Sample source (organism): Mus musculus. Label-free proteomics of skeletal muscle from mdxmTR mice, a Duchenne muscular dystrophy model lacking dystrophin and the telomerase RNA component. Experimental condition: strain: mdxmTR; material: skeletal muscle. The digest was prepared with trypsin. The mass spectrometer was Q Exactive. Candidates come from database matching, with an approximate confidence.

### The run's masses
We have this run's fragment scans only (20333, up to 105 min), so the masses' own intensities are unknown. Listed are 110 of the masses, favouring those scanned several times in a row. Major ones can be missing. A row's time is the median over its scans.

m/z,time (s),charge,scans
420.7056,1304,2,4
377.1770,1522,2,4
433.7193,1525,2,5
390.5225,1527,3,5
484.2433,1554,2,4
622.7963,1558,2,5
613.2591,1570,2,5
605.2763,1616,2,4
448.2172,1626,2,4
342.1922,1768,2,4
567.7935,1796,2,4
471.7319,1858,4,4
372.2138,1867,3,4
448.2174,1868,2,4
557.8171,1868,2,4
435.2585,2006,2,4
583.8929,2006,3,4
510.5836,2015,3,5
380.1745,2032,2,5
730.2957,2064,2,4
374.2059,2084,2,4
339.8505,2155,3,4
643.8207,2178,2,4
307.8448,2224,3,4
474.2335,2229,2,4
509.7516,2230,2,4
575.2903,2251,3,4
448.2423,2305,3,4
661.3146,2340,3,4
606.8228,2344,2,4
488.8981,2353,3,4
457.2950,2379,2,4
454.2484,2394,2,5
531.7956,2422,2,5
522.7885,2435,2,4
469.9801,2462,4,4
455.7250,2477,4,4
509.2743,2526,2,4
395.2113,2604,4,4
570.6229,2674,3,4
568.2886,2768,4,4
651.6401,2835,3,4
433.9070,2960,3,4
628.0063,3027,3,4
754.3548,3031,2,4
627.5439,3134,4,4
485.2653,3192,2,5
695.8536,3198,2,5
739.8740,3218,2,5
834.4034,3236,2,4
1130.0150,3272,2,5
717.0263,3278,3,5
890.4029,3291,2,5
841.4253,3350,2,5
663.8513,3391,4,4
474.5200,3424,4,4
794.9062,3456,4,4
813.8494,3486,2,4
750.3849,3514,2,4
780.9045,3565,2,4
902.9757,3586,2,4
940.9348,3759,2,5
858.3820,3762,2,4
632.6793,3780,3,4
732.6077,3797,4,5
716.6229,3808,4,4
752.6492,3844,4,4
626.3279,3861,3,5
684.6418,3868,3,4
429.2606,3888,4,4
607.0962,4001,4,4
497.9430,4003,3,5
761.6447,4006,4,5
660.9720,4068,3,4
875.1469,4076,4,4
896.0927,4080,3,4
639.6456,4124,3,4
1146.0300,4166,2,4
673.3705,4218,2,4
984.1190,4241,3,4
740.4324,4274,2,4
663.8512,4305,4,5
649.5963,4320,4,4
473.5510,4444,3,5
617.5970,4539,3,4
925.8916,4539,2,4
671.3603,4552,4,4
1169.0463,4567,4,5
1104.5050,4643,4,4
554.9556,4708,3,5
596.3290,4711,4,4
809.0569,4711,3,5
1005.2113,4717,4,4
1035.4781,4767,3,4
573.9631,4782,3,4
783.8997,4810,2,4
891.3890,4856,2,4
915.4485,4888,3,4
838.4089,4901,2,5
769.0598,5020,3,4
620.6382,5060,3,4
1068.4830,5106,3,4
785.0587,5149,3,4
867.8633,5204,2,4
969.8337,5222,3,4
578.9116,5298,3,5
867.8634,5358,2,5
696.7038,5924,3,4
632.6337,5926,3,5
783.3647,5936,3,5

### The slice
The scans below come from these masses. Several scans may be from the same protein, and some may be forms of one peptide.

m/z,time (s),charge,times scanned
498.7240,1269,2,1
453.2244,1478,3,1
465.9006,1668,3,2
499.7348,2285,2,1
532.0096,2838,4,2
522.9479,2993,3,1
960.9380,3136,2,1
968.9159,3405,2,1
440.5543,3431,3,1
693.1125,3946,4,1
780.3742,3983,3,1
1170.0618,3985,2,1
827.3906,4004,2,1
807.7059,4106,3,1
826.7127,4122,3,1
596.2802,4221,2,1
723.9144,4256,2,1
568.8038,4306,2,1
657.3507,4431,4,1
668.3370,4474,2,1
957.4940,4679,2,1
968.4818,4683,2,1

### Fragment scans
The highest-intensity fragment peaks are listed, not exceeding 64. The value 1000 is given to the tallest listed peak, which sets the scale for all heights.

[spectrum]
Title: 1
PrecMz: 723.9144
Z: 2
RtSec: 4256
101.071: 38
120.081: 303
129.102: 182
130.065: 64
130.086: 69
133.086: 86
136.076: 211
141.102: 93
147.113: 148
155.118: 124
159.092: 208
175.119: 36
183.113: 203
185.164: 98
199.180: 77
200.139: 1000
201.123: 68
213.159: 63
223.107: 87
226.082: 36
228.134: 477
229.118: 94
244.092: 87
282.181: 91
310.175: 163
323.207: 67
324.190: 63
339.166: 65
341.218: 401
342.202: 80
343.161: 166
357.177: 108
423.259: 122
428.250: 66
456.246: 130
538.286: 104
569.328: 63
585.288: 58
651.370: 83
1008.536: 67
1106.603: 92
What each peak is:
| m/z | ion |
|---|---|
| 147.113 | y(1)+ |
| 310.175 | y(2)+ |
| 423.259 | y(3)+ |
| 538.286 | y(4)+ |
| 651.370 | y(5)+ |
| 1106.603 | y(9)+ |
| 228.134 | b(2)+ |
| 341.218 | b(3)+ |
| 569.328 | b(5)+ |
| 129.102 | y(1)-H2O+ |
| 130.086 | y(1)-NH3+ |
| 323.207 | b(3)-H2O+ |
| 324.190 | b(3)-NH3+ |
| 200.139 | a(2)+ |
| 185.164 | internal LV-CO |
| 201.123 | internal VE-CO |
| 213.159 | internal LV |
| 226.082 | internal EN-H2O |
| 229.118 | internal VE |
| 244.092 | internal EN |
| 339.166 | internal ENI-H2O |
| 342.202 | internal LVE |
| 343.161 | internal VEN |
| 357.177 | internal ENI |
| 456.246 | internal LVEN |
| 136.076 | Imm-Y |
Leading candidate: NLLVENIIDIYK
ID confidence: 99%
From: Tripartite motif-containing protein 54 (Trim54, Q9ERP3) (or a close relative)

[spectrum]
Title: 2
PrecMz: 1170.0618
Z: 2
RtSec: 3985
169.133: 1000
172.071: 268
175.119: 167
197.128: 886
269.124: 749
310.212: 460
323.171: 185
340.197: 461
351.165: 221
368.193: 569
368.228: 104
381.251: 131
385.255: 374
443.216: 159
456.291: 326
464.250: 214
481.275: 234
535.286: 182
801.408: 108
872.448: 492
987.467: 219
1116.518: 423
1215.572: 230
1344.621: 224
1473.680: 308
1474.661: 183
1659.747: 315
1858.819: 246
What each peak is:
| m/z | ion |
|---|---|
| 175.119 | y(1)+ |
| 385.255 | y(3)+ |
| 456.291 | y(4)+ |
| 801.408 | y(7)+ |
| 872.448 | y(8)+ |
| 987.467 | y(9)+ |
| 1116.518 | y(10)+ |
| 1215.572 | y(11)+ |
| 1344.621 | y(12)+ |
| 1473.680 | y(13)+ |
| 1659.747 | y(14)+ |
| 172.071 | b(2)+ |
| 269.124 | b(3)+ |
| 368.193 | b(4)+ |
| 481.275 | b(5)+ |
| 368.228 | y(3)-NH3+ |
| 351.165 | b(4)-NH3+ |
| 464.250 | b(5)-NH3+ |
| 535.286 | b(6)-NH3+ |
| 340.197 | a(4)+ |
| 169.133 | internal PV-CO |
| 197.128 | internal PV |
| 310.212 | internal PVI |
| 381.251 | internal PVIA |
Leading candidate: GNPVIAQWEEVEDASEEAPLR
ID confidence: 99%
From: a variant or close relative of Sarcalumenin (Srl, Q7TQ48)

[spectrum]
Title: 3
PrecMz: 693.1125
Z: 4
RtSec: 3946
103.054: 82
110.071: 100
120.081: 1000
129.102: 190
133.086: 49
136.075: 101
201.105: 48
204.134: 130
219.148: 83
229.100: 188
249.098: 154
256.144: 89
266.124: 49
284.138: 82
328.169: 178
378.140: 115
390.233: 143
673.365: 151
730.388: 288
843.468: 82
What each peak is:
| m/z | ion |
|---|---|
| 204.134 | y(2)+ |
| 390.233 | y(4)+ |
| 673.365 | y(6)+ |
| 730.388 | y(7)+ |
| 843.468 | y(8)+ |
| 266.124 | b(2)+ |
| 129.102 | y(1)-H2O+ |
| 249.098 | b(2)-NH3+ |
| 378.140 | b(3)-NH3+ |
| 201.105 | internal PM-CO |
| 229.100 | internal PM |
| 256.144 | internal PW-CO |
| 284.138 | internal PW |
| 328.169 | internal PMV |
| 110.071 | Imm-H |
| 120.081 | Imm-F |
Leading candidate: QHEITDGEITSKPMVLFLGPWSVGK
ID confidence: 90%
From: Sarcalumenin (Srl, Q7TQ48)

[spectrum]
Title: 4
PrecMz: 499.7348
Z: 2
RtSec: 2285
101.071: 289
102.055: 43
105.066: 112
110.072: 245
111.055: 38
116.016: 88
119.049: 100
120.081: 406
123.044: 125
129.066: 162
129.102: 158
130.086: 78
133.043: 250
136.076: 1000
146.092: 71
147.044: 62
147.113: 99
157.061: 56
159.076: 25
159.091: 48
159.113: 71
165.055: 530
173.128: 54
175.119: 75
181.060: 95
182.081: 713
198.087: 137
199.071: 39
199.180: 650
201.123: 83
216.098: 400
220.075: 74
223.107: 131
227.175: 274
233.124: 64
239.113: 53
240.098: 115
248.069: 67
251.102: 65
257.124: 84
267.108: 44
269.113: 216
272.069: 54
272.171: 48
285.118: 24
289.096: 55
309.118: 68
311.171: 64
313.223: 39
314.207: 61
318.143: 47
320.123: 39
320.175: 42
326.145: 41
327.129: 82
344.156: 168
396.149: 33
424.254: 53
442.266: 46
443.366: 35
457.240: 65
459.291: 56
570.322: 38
What each peak is:
| m/z | ion |
|---|---|
| 182.081 | y(1)+ |
| 269.113 | y(2)+ |
| 227.175 | b(2)+ |
| 314.207 | b(3)+ |
| 442.266 | b(4)+ |
| 570.322 | b(5)+ |
| 251.102 | y(2)-H2O+ |
| 424.254 | b(4)-H2O+ |
| 199.180 | a(2)+ |
| 326.145 | internal SQQ-H2O |
| 344.156 | internal SQQ |
| 457.240 | internal LSQQ |
| 101.071 | Imm-Q |
| 133.043 | Imm-C(cam) |
| 136.076 | Imm-Y |
Leading candidate: LLSQQC(+57.02)SY
ID confidence: 99%
From: Sarcalumenin (Srl, Q7TQ48)

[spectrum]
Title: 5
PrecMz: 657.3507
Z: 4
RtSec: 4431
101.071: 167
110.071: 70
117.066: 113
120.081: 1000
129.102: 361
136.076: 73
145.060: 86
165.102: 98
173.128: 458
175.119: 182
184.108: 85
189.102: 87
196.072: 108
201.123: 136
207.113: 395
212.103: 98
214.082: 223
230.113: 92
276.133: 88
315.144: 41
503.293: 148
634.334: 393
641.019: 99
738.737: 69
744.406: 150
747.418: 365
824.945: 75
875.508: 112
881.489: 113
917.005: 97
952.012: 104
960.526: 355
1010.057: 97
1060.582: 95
What each peak is:
| m/z | ion |
|---|---|
| 175.119 | y(1)+ |
| 503.293 | y(4)+ |
| 634.334 | y(5)+ |
| 747.418 | y(6)+ |
| 875.508 | y(7)+ |
| 824.945 | y(13)++ |
| 881.489 | y(14)++ |
| 917.005 | y(15)++ |
| 960.526 | y(16)++ |
| 1010.057 | y(17)++ |
| 1060.582 | y(18)++ |
| 145.060 | b(2)+ |
| 952.012 | y(16)-NH3++ |
| 214.082 | b(3)-H2O+ |
| 117.066 | a(2)+ |
| 173.128 | internal TV-CO |
| 201.123 | internal TV |
| 212.103 | internal QT-H2O |
| 230.113 | internal QT |
| 276.133 | internal FQ |
| 101.071 | Imm-Q |
| 120.081 | Imm-F |
Leading candidate: GSSFQTVSALFRENLNKLMTNLR
ID confidence: 99%
From: Myosin-1 (Myh1, Q5SX40) (or a close relative)

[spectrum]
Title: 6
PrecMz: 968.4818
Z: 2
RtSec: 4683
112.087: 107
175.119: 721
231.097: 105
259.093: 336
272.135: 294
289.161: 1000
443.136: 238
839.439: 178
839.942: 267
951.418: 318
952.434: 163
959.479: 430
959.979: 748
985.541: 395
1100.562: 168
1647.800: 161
What each peak is:
| m/z | ion |
|---|---|
| 175.119 | y(1)+ |
| 289.161 | y(2)+ |
| 985.541 | y(8)+ |
| 1100.562 | y(9)+ |
| 839.439 | y(14)++ |
| 259.093 | b(2)+ |
| 951.418 | b(8)+ |
| 1647.800 | b(14)+ |
| 272.135 | y(2)-NH3+ |
| 231.097 | a(2)+ |
| 959.479 | parent-H2O++ |
| 959.979 | parent-NH3++ |
| 112.087 | Imm-R-NH3 |
| 839.942 | y(14)++ 13C |
Leading candidate: EEISLLEDLNQVIENR + a sodium ion in place of a proton (+21.982 Da) (site open)
ID confidence: 40%
From: Sarcalumenin (Srl, Q7TQ48), if the peptide is right

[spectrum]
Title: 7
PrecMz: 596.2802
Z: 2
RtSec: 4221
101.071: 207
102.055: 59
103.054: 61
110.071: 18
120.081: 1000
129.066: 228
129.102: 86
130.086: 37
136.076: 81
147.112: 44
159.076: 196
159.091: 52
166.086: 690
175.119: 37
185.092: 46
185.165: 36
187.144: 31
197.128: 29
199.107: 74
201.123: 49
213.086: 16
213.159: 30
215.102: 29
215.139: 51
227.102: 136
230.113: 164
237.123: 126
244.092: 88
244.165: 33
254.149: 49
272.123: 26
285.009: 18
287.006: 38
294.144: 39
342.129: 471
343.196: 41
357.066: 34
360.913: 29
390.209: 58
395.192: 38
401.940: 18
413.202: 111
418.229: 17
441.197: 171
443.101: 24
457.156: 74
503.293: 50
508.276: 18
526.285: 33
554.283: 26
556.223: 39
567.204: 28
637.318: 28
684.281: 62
What each peak is:
| m/z | ion |
|---|---|
| 166.086 | y(1)+ |
| 237.123 | y(2)+ |
| 294.144 | y(3)+ |
| 395.192 | y(4)+ |
| 508.276 | y(5)+ |
| 129.066 | b(2)+ |
| 244.092 | b(3)+ |
| 684.281 | b(7)+ |
| 567.204 | b(6)-H2O+ |
| 101.071 | a(2)+ |
| 159.076 | internal TG |
| 185.092 | internal DP-CO |
| 185.165 | internal VI-CO |
| 187.144 | internal IT-CO |
| 197.128 | internal IT-H2O |
| 199.107 | internal PE-CO |
| 213.086 | internal DP |
| 213.159 | internal VI |
| 215.102 | internal DV |
| 215.139 | internal IT |
| 227.102 | internal PE |
| 230.113 | internal TGA |
| 342.129 | internal DPE |
| 343.196 | internal ITGA |
| 441.197 | internal PEDV |
| 457.156 | internal DPED |
| 554.283 | internal PEDVI |
| 102.055 | Imm-E |
| 120.081 | Imm-F |
Leading candidate: GADPEDVITGAF
ID confidence: 99%
From: Myosin regulatory light chain 11 (Myl11, P97457)

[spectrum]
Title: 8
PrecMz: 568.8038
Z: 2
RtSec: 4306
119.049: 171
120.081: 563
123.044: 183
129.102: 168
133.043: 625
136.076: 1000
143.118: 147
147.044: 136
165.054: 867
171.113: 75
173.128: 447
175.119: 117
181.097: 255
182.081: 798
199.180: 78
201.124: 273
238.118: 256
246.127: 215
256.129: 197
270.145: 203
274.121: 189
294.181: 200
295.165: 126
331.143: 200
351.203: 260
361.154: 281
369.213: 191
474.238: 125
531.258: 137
What each peak is:
| m/z | ion |
|---|---|
| 182.081 | y(1)+ |
| 295.165 | y(2)+ |
| 201.124 | b(2)+ |
| 361.154 | b(3)+ |
| 474.238 | b(4)+ |
| 531.258 | b(5)+ |
| 173.128 | a(2)+ |
| 238.118 | internal GPT-H2O |
| 256.129 | internal GPT |
| 331.143 | internal C(+57.02)LG |
| 369.213 | internal LGPT |
| 133.043 | Imm-C(cam) |
| 136.076 | Imm-Y |
Leading candidate: SLC(+57.02)LGPTLIY
ID confidence: 99%
From: Succinate dehydrogenase cytochrome b560 subunit, mitochondrial (Sdhc, Q9CZB0)

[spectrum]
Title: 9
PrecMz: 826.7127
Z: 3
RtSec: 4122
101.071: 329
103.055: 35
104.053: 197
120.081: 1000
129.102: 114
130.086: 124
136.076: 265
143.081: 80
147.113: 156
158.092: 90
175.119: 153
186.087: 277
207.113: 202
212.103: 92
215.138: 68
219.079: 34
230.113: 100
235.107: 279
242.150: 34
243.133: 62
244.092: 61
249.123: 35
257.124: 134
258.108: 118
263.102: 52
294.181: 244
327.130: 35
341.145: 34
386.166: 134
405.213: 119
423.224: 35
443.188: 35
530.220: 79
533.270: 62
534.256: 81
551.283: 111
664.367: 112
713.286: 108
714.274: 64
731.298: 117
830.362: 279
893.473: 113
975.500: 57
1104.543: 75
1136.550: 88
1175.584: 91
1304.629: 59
What each peak is:
| m/z | ion |
|---|---|
| 147.113 | y(1)+ |
| 294.181 | y(2)+ |
| 423.224 | y(3)+ |
| 551.283 | y(4)+ |
| 664.367 | y(5)+ |
| 893.473 | y(7)+ |
| 1136.550 | y(9)+ |
| 186.087 | b(2)+ |
| 257.124 | b(3)+ |
| 386.166 | b(4)+ |
| 443.188 | b(5)+ |
| 530.220 | b(6)+ |
| 731.298 | b(8)+ |
| 830.362 | b(9)+ |
| 129.102 | y(1)-H2O+ |
| 130.086 | y(1)-NH3+ |
| 405.213 | y(3)-H2O+ |
| 533.270 | y(4)-H2O+ |
| 534.256 | y(4)-NH3+ |
| 713.286 | b(8)-H2O+ |
| 714.274 | b(8)-NH3+ |
| 101.071 | a(1)+ |
| 158.092 | a(2)+ |
| 207.113 | internal FS-CO |
| 212.103 | internal QT-H2O |
| 219.079 | internal SM |
| 230.113 | internal QT |
| 235.107 | internal FS |
| 242.150 | internal QI |
| 244.092 | internal DQ |
| 258.108 | internal QE |
| 263.102 | internal FD |
| 104.053 | Imm-M |
| 120.081 | Imm-F |
Leading candidate: (+57.02)-AGAEGSSNVFSMFDQTQIQEFK
ID confidence: 70%
From: Myosin regulatory light chain 11 (Myl11, P97457), if the peptide is right

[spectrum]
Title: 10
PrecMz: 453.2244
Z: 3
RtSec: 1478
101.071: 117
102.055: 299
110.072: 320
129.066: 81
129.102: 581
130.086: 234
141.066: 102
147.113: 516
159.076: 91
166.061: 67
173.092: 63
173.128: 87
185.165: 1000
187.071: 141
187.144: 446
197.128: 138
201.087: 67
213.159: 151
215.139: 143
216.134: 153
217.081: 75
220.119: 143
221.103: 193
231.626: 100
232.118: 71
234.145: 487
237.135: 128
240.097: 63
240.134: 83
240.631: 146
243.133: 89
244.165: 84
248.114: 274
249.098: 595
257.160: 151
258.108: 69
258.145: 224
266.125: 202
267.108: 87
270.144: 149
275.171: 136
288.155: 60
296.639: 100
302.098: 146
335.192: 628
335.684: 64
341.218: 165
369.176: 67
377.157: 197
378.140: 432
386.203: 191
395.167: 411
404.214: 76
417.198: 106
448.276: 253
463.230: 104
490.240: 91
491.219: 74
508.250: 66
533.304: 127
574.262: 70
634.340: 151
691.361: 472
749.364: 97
What each peak is:
| m/z | ion |
|---|---|
| 147.113 | y(1)+ |
| 234.145 | y(2)+ |
| 335.192 | y(3)+ |
| 448.276 | y(4)+ |
| 634.340 | y(6)+ |
| 749.364 | y(7)+ |
| 266.125 | b(2)+ |
| 395.167 | b(3)+ |
| 508.250 | b(4)+ |
| 129.102 | y(1)-H2O+ |
| 130.086 | y(1)-NH3+ |
| 216.134 | y(2)-H2O+ |
| 417.198 | y(8)-NH3++ |
| 248.114 | b(2)-H2O+ |
| 249.098 | b(2)-NH3+ |
| 377.157 | b(3)-H2O+ |
| 378.140 | b(3)-NH3+ |
| 490.240 | b(4)-H2O+ |
| 491.219 | b(4)-NH3+ |
| 296.639 | b(5)-NH3++ |
| 101.071 | a(1)+ |
| 159.076 | internal GE-CO |
| 187.071 | internal GE |
| 187.144 | internal IT-CO |
| 197.128 | internal IT-H2O |
| 215.139 | internal IT |
| 217.081 | internal TD |
| 243.133 | internal EI |
| 267.108 | internal HE |
| 302.098 | internal DGE |
| 102.055 | Imm-E |
| 110.072 | Imm-H |
Leading candidate: QHEITDGEITSK
ID confidence: 99%
From: Sarcalumenin (Srl, Q7TQ48)

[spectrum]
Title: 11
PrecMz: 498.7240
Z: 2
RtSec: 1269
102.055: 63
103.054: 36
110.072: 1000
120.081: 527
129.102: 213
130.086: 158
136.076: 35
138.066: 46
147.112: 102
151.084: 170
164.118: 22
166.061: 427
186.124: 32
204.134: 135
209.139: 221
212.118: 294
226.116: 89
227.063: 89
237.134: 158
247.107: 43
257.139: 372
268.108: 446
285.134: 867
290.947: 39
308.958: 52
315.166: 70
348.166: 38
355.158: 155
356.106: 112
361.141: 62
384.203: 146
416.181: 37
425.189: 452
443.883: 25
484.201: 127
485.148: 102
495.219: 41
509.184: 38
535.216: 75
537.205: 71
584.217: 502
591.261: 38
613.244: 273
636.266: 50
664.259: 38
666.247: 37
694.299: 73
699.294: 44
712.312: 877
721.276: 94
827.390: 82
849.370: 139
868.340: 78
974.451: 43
What each peak is:
| m/z | ion |
|---|---|
| 147.112 | y(1)+ |
| 204.134 | y(2)+ |
| 355.158 | y(3)+ |
| 484.201 | y(4)+ |
| 613.244 | y(5)+ |
| 712.312 | y(6)+ |
| 849.370 | y(7)+ |
| 425.189 | y(7)++ |
| 285.134 | b(2)+ |
| 384.203 | b(3)+ |
| 129.102 | y(1)-H2O+ |
| 130.086 | y(1)-NH3+ |
| 186.124 | y(2)-H2O+ |
| 694.299 | y(6)-H2O+ |
| 416.181 | y(7)-H2O++ |
| 257.139 | a(2)+ |
| 209.139 | internal HV-CO |
| 237.134 | internal HV |
| 495.219 | internal HVEE |
| 509.184 | internal VEEE(+21.98) |
| 102.055 | Imm-E |
| 110.072 | Imm-H |
| 120.081 | Imm-F |
Leading candidate: FHVEEEGK with a sodium ion in place of a proton (+21.982 Da) (unlocalised)
ID confidence: 90%
From: Phosphoglycerate kinase 1 (Pgk1, P09411) (or a close relative)

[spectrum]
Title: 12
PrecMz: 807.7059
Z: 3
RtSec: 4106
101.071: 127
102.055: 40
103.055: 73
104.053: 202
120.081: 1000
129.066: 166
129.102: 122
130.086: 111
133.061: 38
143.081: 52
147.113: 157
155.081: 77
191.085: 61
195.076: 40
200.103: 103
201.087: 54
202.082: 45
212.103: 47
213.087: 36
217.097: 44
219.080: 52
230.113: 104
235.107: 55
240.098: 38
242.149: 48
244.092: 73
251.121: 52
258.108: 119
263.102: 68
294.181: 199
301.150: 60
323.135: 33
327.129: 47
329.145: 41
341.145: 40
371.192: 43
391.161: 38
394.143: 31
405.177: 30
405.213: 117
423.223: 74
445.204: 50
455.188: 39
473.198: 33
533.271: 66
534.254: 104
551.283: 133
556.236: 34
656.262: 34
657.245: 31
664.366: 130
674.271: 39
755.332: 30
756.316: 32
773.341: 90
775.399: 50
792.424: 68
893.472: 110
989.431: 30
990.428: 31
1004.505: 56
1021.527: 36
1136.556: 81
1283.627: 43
What each peak is:
| m/z | ion |
|---|---|
| 147.113 | y(1)+ |
| 294.181 | y(2)+ |
| 423.223 | y(3)+ |
| 551.283 | y(4)+ |
| 664.366 | y(5)+ |
| 792.424 | y(6)+ |
| 893.472 | y(7)+ |
| 1021.527 | y(8)+ |
| 1136.556 | y(9)+ |
| 1283.627 | y(10)+ |
| 129.066 | b(2)+ |
| 200.103 | b(3)+ |
| 329.145 | b(4)+ |
| 473.198 | b(6)+ |
| 674.271 | b(8)+ |
| 773.341 | b(9)+ |
| 129.102 | y(1)-H2O+ |
| 130.086 | y(1)-NH3+ |
| 405.213 | y(3)-H2O+ |
| 533.271 | y(4)-H2O+ |
| 534.254 | y(4)-NH3+ |
| 775.399 | y(6)-NH3+ |
| 1004.505 | y(8)-NH3+ |
| 455.188 | b(6)-H2O+ |
| 656.262 | b(8)-H2O+ |
| 657.245 | b(8)-NH3+ |
| 755.332 | b(9)-H2O+ |
| 756.316 | b(9)-NH3+ |
| 989.431 | b(11)-H2O+ |
| 101.071 | a(2)+ |
| 301.150 | a(4)+ |
| 445.204 | a(6)+ |
| 191.085 | internal SM-CO |
| 201.087 | internal AE |
| 202.082 | internal SN |
| 212.103 | internal QT-H2O |
| 217.097 | internal FS-H2O |
| 219.080 | internal SM |
| 230.113 | internal QT |
| 235.107 | internal FS |
| 240.098 | internal QE-H2O |
| 242.149 | internal QI |
| 244.092 | internal DQ |
| 258.108 | internal QE |
| 263.102 | internal FD |
| 371.192 | internal IQE |
| 391.161 | internal FDQ |
| 394.143 | internal MFD |
| 405.177 | internal QEF |
| 102.055 | Imm-E |
| 104.053 | Imm-M |
| 120.081 | Imm-F |
| 990.428 | b(11)-H2O+ 13C |
Leading candidate: AGAEGSSNVFSMFDQTQIQEFK
ID confidence: 99%
From: Myosin regulatory light chain 11 (Myl11, P97457)

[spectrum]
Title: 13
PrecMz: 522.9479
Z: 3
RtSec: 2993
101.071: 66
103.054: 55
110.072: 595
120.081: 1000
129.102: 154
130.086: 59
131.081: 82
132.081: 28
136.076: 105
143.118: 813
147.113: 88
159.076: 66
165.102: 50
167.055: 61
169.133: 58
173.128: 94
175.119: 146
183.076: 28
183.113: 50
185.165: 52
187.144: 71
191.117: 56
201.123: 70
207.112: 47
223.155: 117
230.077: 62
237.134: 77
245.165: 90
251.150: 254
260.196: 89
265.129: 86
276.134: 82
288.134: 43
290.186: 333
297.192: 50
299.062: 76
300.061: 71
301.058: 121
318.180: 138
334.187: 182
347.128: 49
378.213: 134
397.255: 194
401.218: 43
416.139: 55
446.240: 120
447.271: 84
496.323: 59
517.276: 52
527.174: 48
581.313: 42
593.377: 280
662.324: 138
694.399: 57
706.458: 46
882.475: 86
What each peak is:
| m/z | ion |
|---|---|
| 147.113 | y(1)+ |
| 260.196 | y(2)+ |
| 397.255 | y(3)+ |
| 496.323 | y(4)+ |
| 593.377 | y(5)+ |
| 297.192 | y(5)++ |
| 706.458 | y(6)+ |
| 318.180 | b(2)+ |
| 446.240 | b(3)+ |
| 517.276 | b(4)+ |
| 129.102 | y(1)-H2O+ |
| 130.086 | y(1)-NH3+ |
| 143.118 | a(1)+ |
| 290.186 | a(2)+ |
| 223.155 | internal HL-CO |
| 230.077 | internal DN |
| 237.134 | internal VH |
| 251.150 | internal HL |
| 276.134 | internal FQ |
| 334.187 | internal PVH |
| 416.139 | internal ADND |
| 447.271 | internal LPVH |
| 101.071 | Imm-Q |
| 110.072 | Imm-H |
| 120.081 | Imm-F |
Leading candidate: (+57.02)-LFQADNDLPVHLK
ID confidence: 70%
From: Cytochrome c oxidase subunit 7A1, mitochondrial (Cox7a1, P56392), if the peptide is right

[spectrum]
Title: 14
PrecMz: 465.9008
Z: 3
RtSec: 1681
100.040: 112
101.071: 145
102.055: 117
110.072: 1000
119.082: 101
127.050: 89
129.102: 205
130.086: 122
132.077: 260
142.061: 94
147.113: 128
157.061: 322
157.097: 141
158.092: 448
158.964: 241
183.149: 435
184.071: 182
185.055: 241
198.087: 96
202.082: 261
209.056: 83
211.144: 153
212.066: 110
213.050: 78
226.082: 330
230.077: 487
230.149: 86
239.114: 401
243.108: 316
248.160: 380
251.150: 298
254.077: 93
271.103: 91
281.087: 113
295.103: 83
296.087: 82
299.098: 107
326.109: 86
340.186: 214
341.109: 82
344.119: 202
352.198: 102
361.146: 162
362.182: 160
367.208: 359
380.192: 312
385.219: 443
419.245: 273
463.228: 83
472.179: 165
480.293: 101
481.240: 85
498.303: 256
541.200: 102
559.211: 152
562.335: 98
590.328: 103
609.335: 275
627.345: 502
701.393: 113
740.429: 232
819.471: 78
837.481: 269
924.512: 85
What each peak is: nothing assigned
Leading candidate: no confident match

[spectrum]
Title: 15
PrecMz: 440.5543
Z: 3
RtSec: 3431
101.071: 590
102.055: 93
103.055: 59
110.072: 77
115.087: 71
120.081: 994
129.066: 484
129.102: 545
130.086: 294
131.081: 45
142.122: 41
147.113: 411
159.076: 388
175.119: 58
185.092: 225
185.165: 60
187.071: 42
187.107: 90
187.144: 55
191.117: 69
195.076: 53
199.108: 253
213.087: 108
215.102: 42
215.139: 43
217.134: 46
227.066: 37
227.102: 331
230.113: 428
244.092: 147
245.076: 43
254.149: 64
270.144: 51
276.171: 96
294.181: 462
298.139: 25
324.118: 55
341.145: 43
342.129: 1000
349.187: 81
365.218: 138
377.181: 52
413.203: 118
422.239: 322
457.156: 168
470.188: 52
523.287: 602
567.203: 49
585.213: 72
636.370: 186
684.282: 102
Relative to scan 7, this peptide measures about 128.10 Da heavier. The peaks in common include that scan's b(2)+, b(3)+ and b(7)+. Shifted by that mass: that scan's y(1)+ to 294.181 (y(2)+ here), y(2)+ to 365.218 (y(3)+ here), y(3)+ to 422.239 (y(4)+ here), y(4)+ to 523.287 (y(5)+ here), y(5)+ to 636.370 (y(6)+ here).
What each peak is:
| m/z | ion |
|---|---|
| 147.113 | y(1)+ |
| 294.181 | y(2)+ |
| 365.218 | y(3)+ |
| 422.239 | y(4)+ |
| 523.287 | y(5)+ |
| 636.370 | y(6)+ |
| 129.066 | b(2)+ |
| 244.092 | b(3)+ |
| 341.145 | b(4)+ |
| 470.188 | b(5)+ |
| 585.213 | b(6)+ |
| 684.282 | b(7)+ |
| 129.102 | y(1)-H2O+ |
| 130.086 | y(1)-NH3+ |
| 276.171 | y(2)-H2O+ |
| 567.203 | b(6)-H2O+ |
| 101.071 | a(2)+ |
| 131.081 | internal TG-CO |
| 159.076 | internal TG |
| 185.092 | internal DP-CO |
| 187.071 | internal AD |
| 187.107 | internal DV-CO |
| 187.144 | internal IT-CO |
| 199.108 | internal PE-CO |
| 213.087 | internal DP |
| 215.102 | internal DV |
| 215.139 | internal IT |
| 227.066 | internal ED-H2O |
| 227.102 | internal PE |
| 230.113 | internal TGA |
| 245.076 | internal ED |
| 324.118 | internal DPE-H2O |
| 342.129 | internal DPE |
| 377.181 | internal TGAF |
| 457.156 | internal DPED |
| 102.055 | Imm-E |
| 120.081 | Imm-F |
Leading candidate: GADPEDVITGAFK
ID confidence: 99%
From: Myosin regulatory light chain 11 (Myl11, P97457)

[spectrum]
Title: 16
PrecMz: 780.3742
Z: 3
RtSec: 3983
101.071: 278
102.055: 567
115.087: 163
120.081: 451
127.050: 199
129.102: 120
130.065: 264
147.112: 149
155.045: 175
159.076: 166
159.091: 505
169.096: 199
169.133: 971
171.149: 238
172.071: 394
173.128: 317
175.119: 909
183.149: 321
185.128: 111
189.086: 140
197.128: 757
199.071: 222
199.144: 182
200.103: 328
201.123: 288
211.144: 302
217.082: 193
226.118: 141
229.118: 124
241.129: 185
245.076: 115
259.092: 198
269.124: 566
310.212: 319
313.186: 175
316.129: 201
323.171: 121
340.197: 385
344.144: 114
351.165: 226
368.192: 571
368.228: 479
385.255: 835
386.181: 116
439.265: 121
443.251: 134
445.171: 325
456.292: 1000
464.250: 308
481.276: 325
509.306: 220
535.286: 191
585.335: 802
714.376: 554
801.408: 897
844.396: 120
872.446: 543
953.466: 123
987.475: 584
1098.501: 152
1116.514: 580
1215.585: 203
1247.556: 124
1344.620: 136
The same neutral mass as scan 2, in a different charge state and at about the same time. Recurring here: scan 2's y(3)+, y(4)+, y(7)+, y(8)+, y(9)+, y(10)+, y(11)+ and y(12)+.
What each peak is:
| m/z | ion |
|---|---|
| 175.119 | y(1)+ |
| 385.255 | y(3)+ |
| 456.292 | y(4)+ |
| 585.335 | y(5)+ |
| 714.376 | y(6)+ |
| 801.408 | y(7)+ |
| 872.446 | y(8)+ |
| 987.475 | y(9)+ |
| 1116.514 | y(10)+ |
| 1215.585 | y(11)+ |
| 1344.620 | y(12)+ |
| 172.071 | b(2)+ |
| 269.124 | b(3)+ |
| 368.192 | b(4)+ |
| 481.276 | b(5)+ |
| 368.228 | y(3)-NH3+ |
| 439.265 | y(4)-NH3+ |
| 1098.501 | y(10)-H2O+ |
| 155.045 | b(2)-NH3+ |
| 351.165 | b(4)-NH3+ |
| 464.250 | b(5)-NH3+ |
| 535.286 | b(6)-NH3+ |
| 241.129 | a(3)+ |
| 340.197 | a(4)+ |
| 159.076 | internal AS |
| 169.096 | internal AP |
| 169.133 | internal PV-CO |
| 183.149 | internal PL-CO |
| 185.128 | internal IA |
| 189.086 | internal SE-CO |
| 197.128 | internal PV |
| 199.071 | internal SE-H2O |
| 200.103 | internal AQ |
| 201.123 | internal EV-CO |
| 211.144 | internal PL |
| 217.082 | internal SE |
| 229.118 | internal EV |
| 245.076 | internal ED |
| 259.092 | internal EE |
| 310.212 | internal PVI |
| 313.186 | internal IAQ |
| 316.129 | internal WE |
| 344.144 | internal VED |
| 386.181 | internal AQW |
| 445.171 | internal WEE |
| 509.306 | internal PVIAQ |
| 101.071 | Imm-Q |
| 102.055 | Imm-E |
| 159.091 | Imm-W |
Leading candidate: GNPVIAQWEEVEDASEEAPLR
ID confidence: 99%
From: a variant or close relative of Sarcalumenin (Srl, Q7TQ48)

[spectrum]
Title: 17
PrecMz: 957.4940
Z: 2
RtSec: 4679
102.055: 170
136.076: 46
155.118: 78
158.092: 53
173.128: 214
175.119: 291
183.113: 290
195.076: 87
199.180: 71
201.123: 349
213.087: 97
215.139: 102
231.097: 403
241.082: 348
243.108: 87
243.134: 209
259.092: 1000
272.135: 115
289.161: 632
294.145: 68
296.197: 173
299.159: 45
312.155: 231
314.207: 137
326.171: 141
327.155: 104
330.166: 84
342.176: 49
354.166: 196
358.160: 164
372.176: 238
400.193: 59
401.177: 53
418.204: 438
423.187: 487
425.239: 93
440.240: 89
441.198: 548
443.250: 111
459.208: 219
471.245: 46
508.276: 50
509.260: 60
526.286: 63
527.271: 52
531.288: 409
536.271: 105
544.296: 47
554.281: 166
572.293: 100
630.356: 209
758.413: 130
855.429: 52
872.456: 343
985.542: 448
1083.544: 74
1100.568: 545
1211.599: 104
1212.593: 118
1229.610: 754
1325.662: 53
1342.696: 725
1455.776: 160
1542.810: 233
What each peak is:
| m/z | ion |
|---|---|
| 175.119 | y(1)+ |
| 289.161 | y(2)+ |
| 418.204 | y(3)+ |
| 531.288 | y(4)+ |
| 630.356 | y(5)+ |
| 758.413 | y(6)+ |
| 872.456 | y(7)+ |
| 985.542 | y(8)+ |
| 1100.568 | y(9)+ |
| 1229.610 | y(10)+ |
| 1342.696 | y(11)+ |
| 1455.776 | y(12)+ |
| 1542.810 | y(13)+ |
| 259.092 | b(2)+ |
| 372.176 | b(3)+ |
| 459.208 | b(4)+ |
| 572.293 | b(5)+ |
| 158.092 | y(1)-NH3+ |
| 272.135 | y(2)-NH3+ |
| 400.193 | y(3)-H2O+ |
| 401.177 | y(3)-NH3+ |
| 855.429 | y(7)-NH3+ |
| 1083.544 | y(9)-NH3+ |
| 1211.599 | y(10)-H2O+ |
| 1212.593 | y(10)-NH3+ |
| 1325.662 | y(11)-NH3+ |
| 241.082 | b(2)-H2O+ |
| 354.166 | b(3)-H2O+ |
| 441.198 | b(4)-H2O+ |
| 554.281 | b(5)-H2O+ |
| 102.055 | a(1)+ |
| 231.097 | a(2)+ |
| 544.296 | a(5)+ |
| 173.128 | internal IS-CO |
| 183.113 | internal IS-H2O |
| 201.123 | internal IS |
| 215.139 | internal EI-CO |
| 243.108 | internal NQ |
| 243.134 | internal EI |
| 296.197 | internal ISL-H2O |
| 312.155 | internal EIS-H2O |
| 314.207 | internal ISL |
| 330.166 | internal EIS |
| 342.176 | internal NQV |
| 358.160 | internal LED |
| 443.250 | internal EISL |
| 471.245 | internal LLED |
Leading candidate: EEISLLEDLNQVIENR
ID confidence: 99%
From: Sarcalumenin (Srl, Q7TQ48)

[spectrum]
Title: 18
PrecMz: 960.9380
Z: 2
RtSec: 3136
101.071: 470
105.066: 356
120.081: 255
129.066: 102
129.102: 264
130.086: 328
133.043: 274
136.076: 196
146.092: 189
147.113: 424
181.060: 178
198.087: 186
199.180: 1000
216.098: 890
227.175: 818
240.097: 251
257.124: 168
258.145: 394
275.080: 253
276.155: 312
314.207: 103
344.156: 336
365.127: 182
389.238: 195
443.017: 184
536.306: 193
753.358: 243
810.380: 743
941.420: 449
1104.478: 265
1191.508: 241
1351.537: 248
Relative to scan 4, the neutral mass is about 922.41 Da heavier. Recurring here: that scan's b(2)+ and b(3)+. Moved by the same mass: that scan's y(1)+ to 1104.478 (y(9)+ here), y(2)+ to 1191.508 (y(10)+ here).
What each peak is:
| m/z | ion |
|---|---|
| 147.113 | y(1)+ |
| 276.155 | y(2)+ |
| 389.238 | y(3)+ |
| 536.306 | y(4)+ |
| 753.358 | y(6)+ |
| 810.380 | y(7)+ |
| 941.420 | y(8)+ |
| 1104.478 | y(9)+ |
| 1191.508 | y(10)+ |
| 1351.537 | y(11)+ |
| 227.175 | b(2)+ |
| 314.207 | b(3)+ |
| 129.102 | y(1)-H2O+ |
| 130.086 | y(1)-NH3+ |
| 258.145 | y(2)-H2O+ |
| 199.180 | a(2)+ |
| 198.087 | internal SQ-H2O |
| 216.098 | internal SQ |
| 257.124 | internal QQ |
| 275.080 | internal GGC(+57.02) |
| 344.156 | internal SQQ |
| 365.127 | internal GC(+57.02)F |
| 101.071 | Imm-Q |
| 120.081 | Imm-F |
| 133.043 | Imm-C(cam) |
| 136.076 | Imm-Y |
Leading candidate: LLSQQC(+57.02)SYMGGC(+57.02)FLEK
ID confidence: 99%
From: Sarcalumenin (Srl, Q7TQ48)

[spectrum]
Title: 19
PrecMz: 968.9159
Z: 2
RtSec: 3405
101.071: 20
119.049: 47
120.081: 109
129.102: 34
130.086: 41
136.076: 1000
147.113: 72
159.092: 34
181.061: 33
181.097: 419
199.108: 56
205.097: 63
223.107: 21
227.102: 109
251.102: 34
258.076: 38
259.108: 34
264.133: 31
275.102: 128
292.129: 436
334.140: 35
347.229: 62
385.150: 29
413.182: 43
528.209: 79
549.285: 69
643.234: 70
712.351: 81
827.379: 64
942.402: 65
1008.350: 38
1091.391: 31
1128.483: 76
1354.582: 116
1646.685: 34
What each peak is:
| m/z | ion |
|---|---|
| 147.113 | y(1)+ |
| 347.229 | y(3)+ |
| 549.285 | y(5)+ |
| 712.351 | y(6)+ |
| 827.379 | y(7)+ |
| 942.402 | y(8)+ |
| 1128.483 | y(9)+ |
| 1354.582 | y(11)+ |
| 292.129 | b(2)+ |
| 129.102 | y(1)-H2O+ |
| 130.086 | y(1)-NH3+ |
| 275.102 | b(2)-NH3+ |
| 264.133 | a(2)+ |
| 199.108 | internal PE-CO |
| 205.097 | internal FG |
| 223.107 | internal YS-CO |
| 227.102 | internal PE |
| 251.102 | internal YS |
| 413.182 | internal PEW |
| 528.209 | internal PEWD |
| 643.234 | internal PEWDD |
| 101.071 | Imm-Q |
| 120.081 | Imm-F |
| 136.076 | Imm-Y |
| 159.092 | Imm-W |
Leading candidate: YQFGSPEWDDYSDTVK
ID confidence: 99%
From: Phosphorylase b kinase gamma catalytic chain, skeletal muscle/heart isoform (Phkg1, P07934)

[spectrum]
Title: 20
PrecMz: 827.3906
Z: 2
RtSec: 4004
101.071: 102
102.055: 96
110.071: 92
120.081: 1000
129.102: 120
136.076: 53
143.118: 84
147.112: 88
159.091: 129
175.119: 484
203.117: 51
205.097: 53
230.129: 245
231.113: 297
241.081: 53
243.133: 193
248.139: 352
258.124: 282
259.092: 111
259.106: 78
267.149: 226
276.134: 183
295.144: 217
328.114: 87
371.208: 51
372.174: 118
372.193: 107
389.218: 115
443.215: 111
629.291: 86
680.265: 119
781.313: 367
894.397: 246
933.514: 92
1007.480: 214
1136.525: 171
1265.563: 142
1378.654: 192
What each peak is:
| m/z | ion |
|---|---|
| 175.119 | y(1)+ |
| 680.265 | y(5)+ |
| 781.313 | y(6)+ |
| 894.397 | y(7)+ |
| 1007.480 | y(8)+ |
| 1136.525 | y(9)+ |
| 1265.563 | y(10)+ |
| 1378.654 | y(11)+ |
| 276.134 | b(2)+ |
| 389.218 | b(3)+ |
| 258.124 | b(2)-H2O+ |
| 259.106 | b(2)-NH3+ |
| 371.208 | b(3)-H2O+ |
| 372.193 | b(3)-NH3+ |
| 629.291 | b(5)-H2O+ |
| 101.071 | a(1)+ |
| 248.139 | a(2)+ |
| 241.081 | internal EE-H2O |
| 243.133 | internal LE |
| 259.092 | internal EE |
| 372.174 | internal LEE |
| 102.055 | Imm-E |
| 120.081 | Imm-F |
Leading candidate: QFLEELLTTQ(+0.98)C(+57.02)DR
ID confidence: 95%
From: Myosin regulatory light chain 11 (Myl11, P97457)

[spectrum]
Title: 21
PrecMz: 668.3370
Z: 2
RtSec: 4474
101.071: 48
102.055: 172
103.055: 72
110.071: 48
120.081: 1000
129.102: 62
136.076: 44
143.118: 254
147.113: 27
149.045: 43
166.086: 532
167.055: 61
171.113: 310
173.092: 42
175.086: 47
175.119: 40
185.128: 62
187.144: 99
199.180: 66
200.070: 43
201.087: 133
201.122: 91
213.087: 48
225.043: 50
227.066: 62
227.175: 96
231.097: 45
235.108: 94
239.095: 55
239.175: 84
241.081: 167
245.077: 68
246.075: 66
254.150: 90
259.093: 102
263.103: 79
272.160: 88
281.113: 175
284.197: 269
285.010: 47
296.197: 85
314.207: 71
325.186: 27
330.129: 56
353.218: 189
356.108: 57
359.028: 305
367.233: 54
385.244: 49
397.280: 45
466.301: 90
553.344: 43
What each peak is:
| m/z | ion |
|---|---|
| 166.086 | y(1)+ |
| 281.113 | y(2)+ |
| 171.113 | b(2)+ |
| 284.197 | b(3)+ |
| 397.280 | b(4)+ |
| 263.103 | y(2)-H2O+ |
| 466.301 | b(5)-H2O+ |
| 143.118 | a(2)+ |
| 173.092 | internal AE-CO |
| 185.128 | internal LA |
| 199.180 | internal LL-CO |
| 201.087 | internal AE |
| 201.122 | internal LS |
| 227.066 | internal ED-H2O |
| 227.175 | internal LL |
| 231.097 | internal EE-CO |
| 241.081 | internal EE-H2O |
| 245.077 | internal ED |
| 254.150 | internal SLA-H2O |
| 259.093 | internal EE |
| 272.160 | internal SLA |
| 296.197 | internal LLS-H2O |
| 314.207 | internal LLS |
| 330.129 | internal AEE |
| 385.244 | internal LSLA |
| 102.055 | Imm-E |
| 120.081 | Imm-F |
Leading candidate: AVLLSLAEEEDF
ID confidence: 90%
From: Phosphorylase b kinase gamma catalytic chain, skeletal muscle/heart isoform (Phkg1, P07934)

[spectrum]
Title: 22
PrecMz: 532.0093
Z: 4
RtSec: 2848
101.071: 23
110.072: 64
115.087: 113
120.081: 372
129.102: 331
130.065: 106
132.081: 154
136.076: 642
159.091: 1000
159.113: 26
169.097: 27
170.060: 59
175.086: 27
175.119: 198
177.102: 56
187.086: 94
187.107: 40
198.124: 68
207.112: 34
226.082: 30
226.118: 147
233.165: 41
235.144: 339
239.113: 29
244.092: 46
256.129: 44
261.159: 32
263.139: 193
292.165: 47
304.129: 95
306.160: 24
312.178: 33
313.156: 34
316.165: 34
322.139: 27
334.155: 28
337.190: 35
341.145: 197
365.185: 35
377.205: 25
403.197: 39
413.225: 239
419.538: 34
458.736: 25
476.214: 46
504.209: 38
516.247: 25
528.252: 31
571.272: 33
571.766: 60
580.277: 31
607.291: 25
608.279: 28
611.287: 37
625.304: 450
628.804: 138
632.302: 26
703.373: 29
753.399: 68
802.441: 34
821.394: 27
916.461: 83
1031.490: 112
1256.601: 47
What each peak is:
| m/z | ion |
|---|---|
| 175.119 | y(1)+ |
| 312.178 | y(2)+ |
| 413.225 | y(3)+ |
| 528.252 | y(4)+ |
| 625.304 | y(5)+ |
| 313.156 | y(5)++ |
| 753.399 | y(6)+ |
| 377.205 | y(6)++ |
| 916.461 | y(7)+ |
| 458.736 | y(7)++ |
| 306.160 | y(7)+++ |
| 1031.490 | y(8)+ |
| 516.247 | y(8)++ |
| 580.277 | y(9)++ |
| 1256.601 | y(10)+ |
| 628.804 | y(10)++ |
| 419.538 | y(10)+++ |
| 263.139 | b(2)+ |
| 607.291 | y(5)-H2O+ |
| 608.279 | y(5)-NH3+ |
| 571.272 | y(9)-H2O++ |
| 571.766 | y(9)-NH3++ |
| 235.144 | a(2)+ |
| 159.113 | internal VS-CO |
| 169.097 | internal VS-H2O |
| 187.107 | internal VS |
| 198.124 | internal PQ-CO |
| 226.118 | internal PQ |
| 239.113 | internal TH |
| 244.092 | internal QD |
| 292.165 | internal YK |
| 304.129 | internal SSF-H2O |
| 322.139 | internal SSF |
| 334.155 | internal FW |
| 341.145 | internal PQD |
| 504.209 | internal PQDY |
| 632.302 | internal PQDYK |
| 101.071 | Imm-Q |
| 110.072 | Imm-H |
| 120.081 | Imm-F |
| 136.076 | Imm-Y |
| 159.091 | Imm-W |
Leading candidate: VYVSSFWPQDYKPDTHR
ID confidence: 99%
From: Sarcalumenin (Srl, Q7TQ48)

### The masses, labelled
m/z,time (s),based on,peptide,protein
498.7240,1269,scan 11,"FHVEEEGK, carrying a sodium ion in place of a proton (+21.982 Da) at an undetermined site",Pgk1 (or a close relative)
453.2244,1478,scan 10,QHEITDGEITSK,Srl
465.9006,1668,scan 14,no label,-
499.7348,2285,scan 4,LLSQQC(+57.02)SY,Srl
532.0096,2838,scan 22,VYVSSFWPQDYKPDTHR,Srl
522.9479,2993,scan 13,(+57.02)-LFQADNDLPVHLK (uncertain),"Cox7a1, if the peptide is right"
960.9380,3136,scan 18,LLSQQC(+57.02)SYMGGC(+57.02)FLEK,Srl
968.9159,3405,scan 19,YQFGSPEWDDYSDTVK,Phkg1
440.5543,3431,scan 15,GADPEDVITGAFK,Myl11
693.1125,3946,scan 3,QHEITDGEITSKPMVLFLGPWSVGK,Srl
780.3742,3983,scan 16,GNPVIAQWEEVEDASEEAPLR,a variant or close relative of Srl
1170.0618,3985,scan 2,GNPVIAQWEEVEDASEEAPLR,a variant or close relative of Srl
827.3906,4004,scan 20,QFLEELLTTQ(+0.98)C(+57.02)DR,Myl11
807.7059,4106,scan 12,AGAEGSSNVFSMFDQTQIQEFK,Myl11
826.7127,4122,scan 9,(+57.02)-AGAEGSSNVFSMFDQTQIQEFK (uncertain),"Myl11, if the peptide is right"
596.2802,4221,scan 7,GADPEDVITGAF,Myl11
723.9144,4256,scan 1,NLLVENIIDIYK,Trim54 (or a close relative)
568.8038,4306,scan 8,SLC(+57.02)LGPTLIY,Sdhc
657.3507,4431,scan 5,GSSFQTVSALFRENLNKLMTNLR,Myh1 (or a close relative)
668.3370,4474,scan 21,AVLLSLAEEEDF,Phkg1
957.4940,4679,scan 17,EEISLLEDLNQVIENR,Srl
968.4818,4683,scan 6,EEISLLEDLNQVIENR with a sodium ion in place of a proton (+21.982 Da) (unlocalised) (only a guess),"Srl, if the peptide is right"

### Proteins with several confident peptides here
- Scans 2, 3, 4, 10, 16, 17, 18 and 22: 7 peptides of Sarcalumenin (Srl, Q7TQ48) or of its close relatives. Scan 6 may belong here too.
- Scans 7, 12, 15 and 20: 4 peptides of Myosin regulatory light chain 11 (Myl11, P97457). These scans cover residues 10-31, 93-105 and 118-130 of its 169 residues. Scan 9 may belong here too.
- Scans 19 and 21: 2 peptides of Phosphorylase b kinase gamma catalytic chain, skeletal muscle/heart isoform (Phkg1, P07934). These scans cover residues 247-262 and 377-388 of its 388 residues.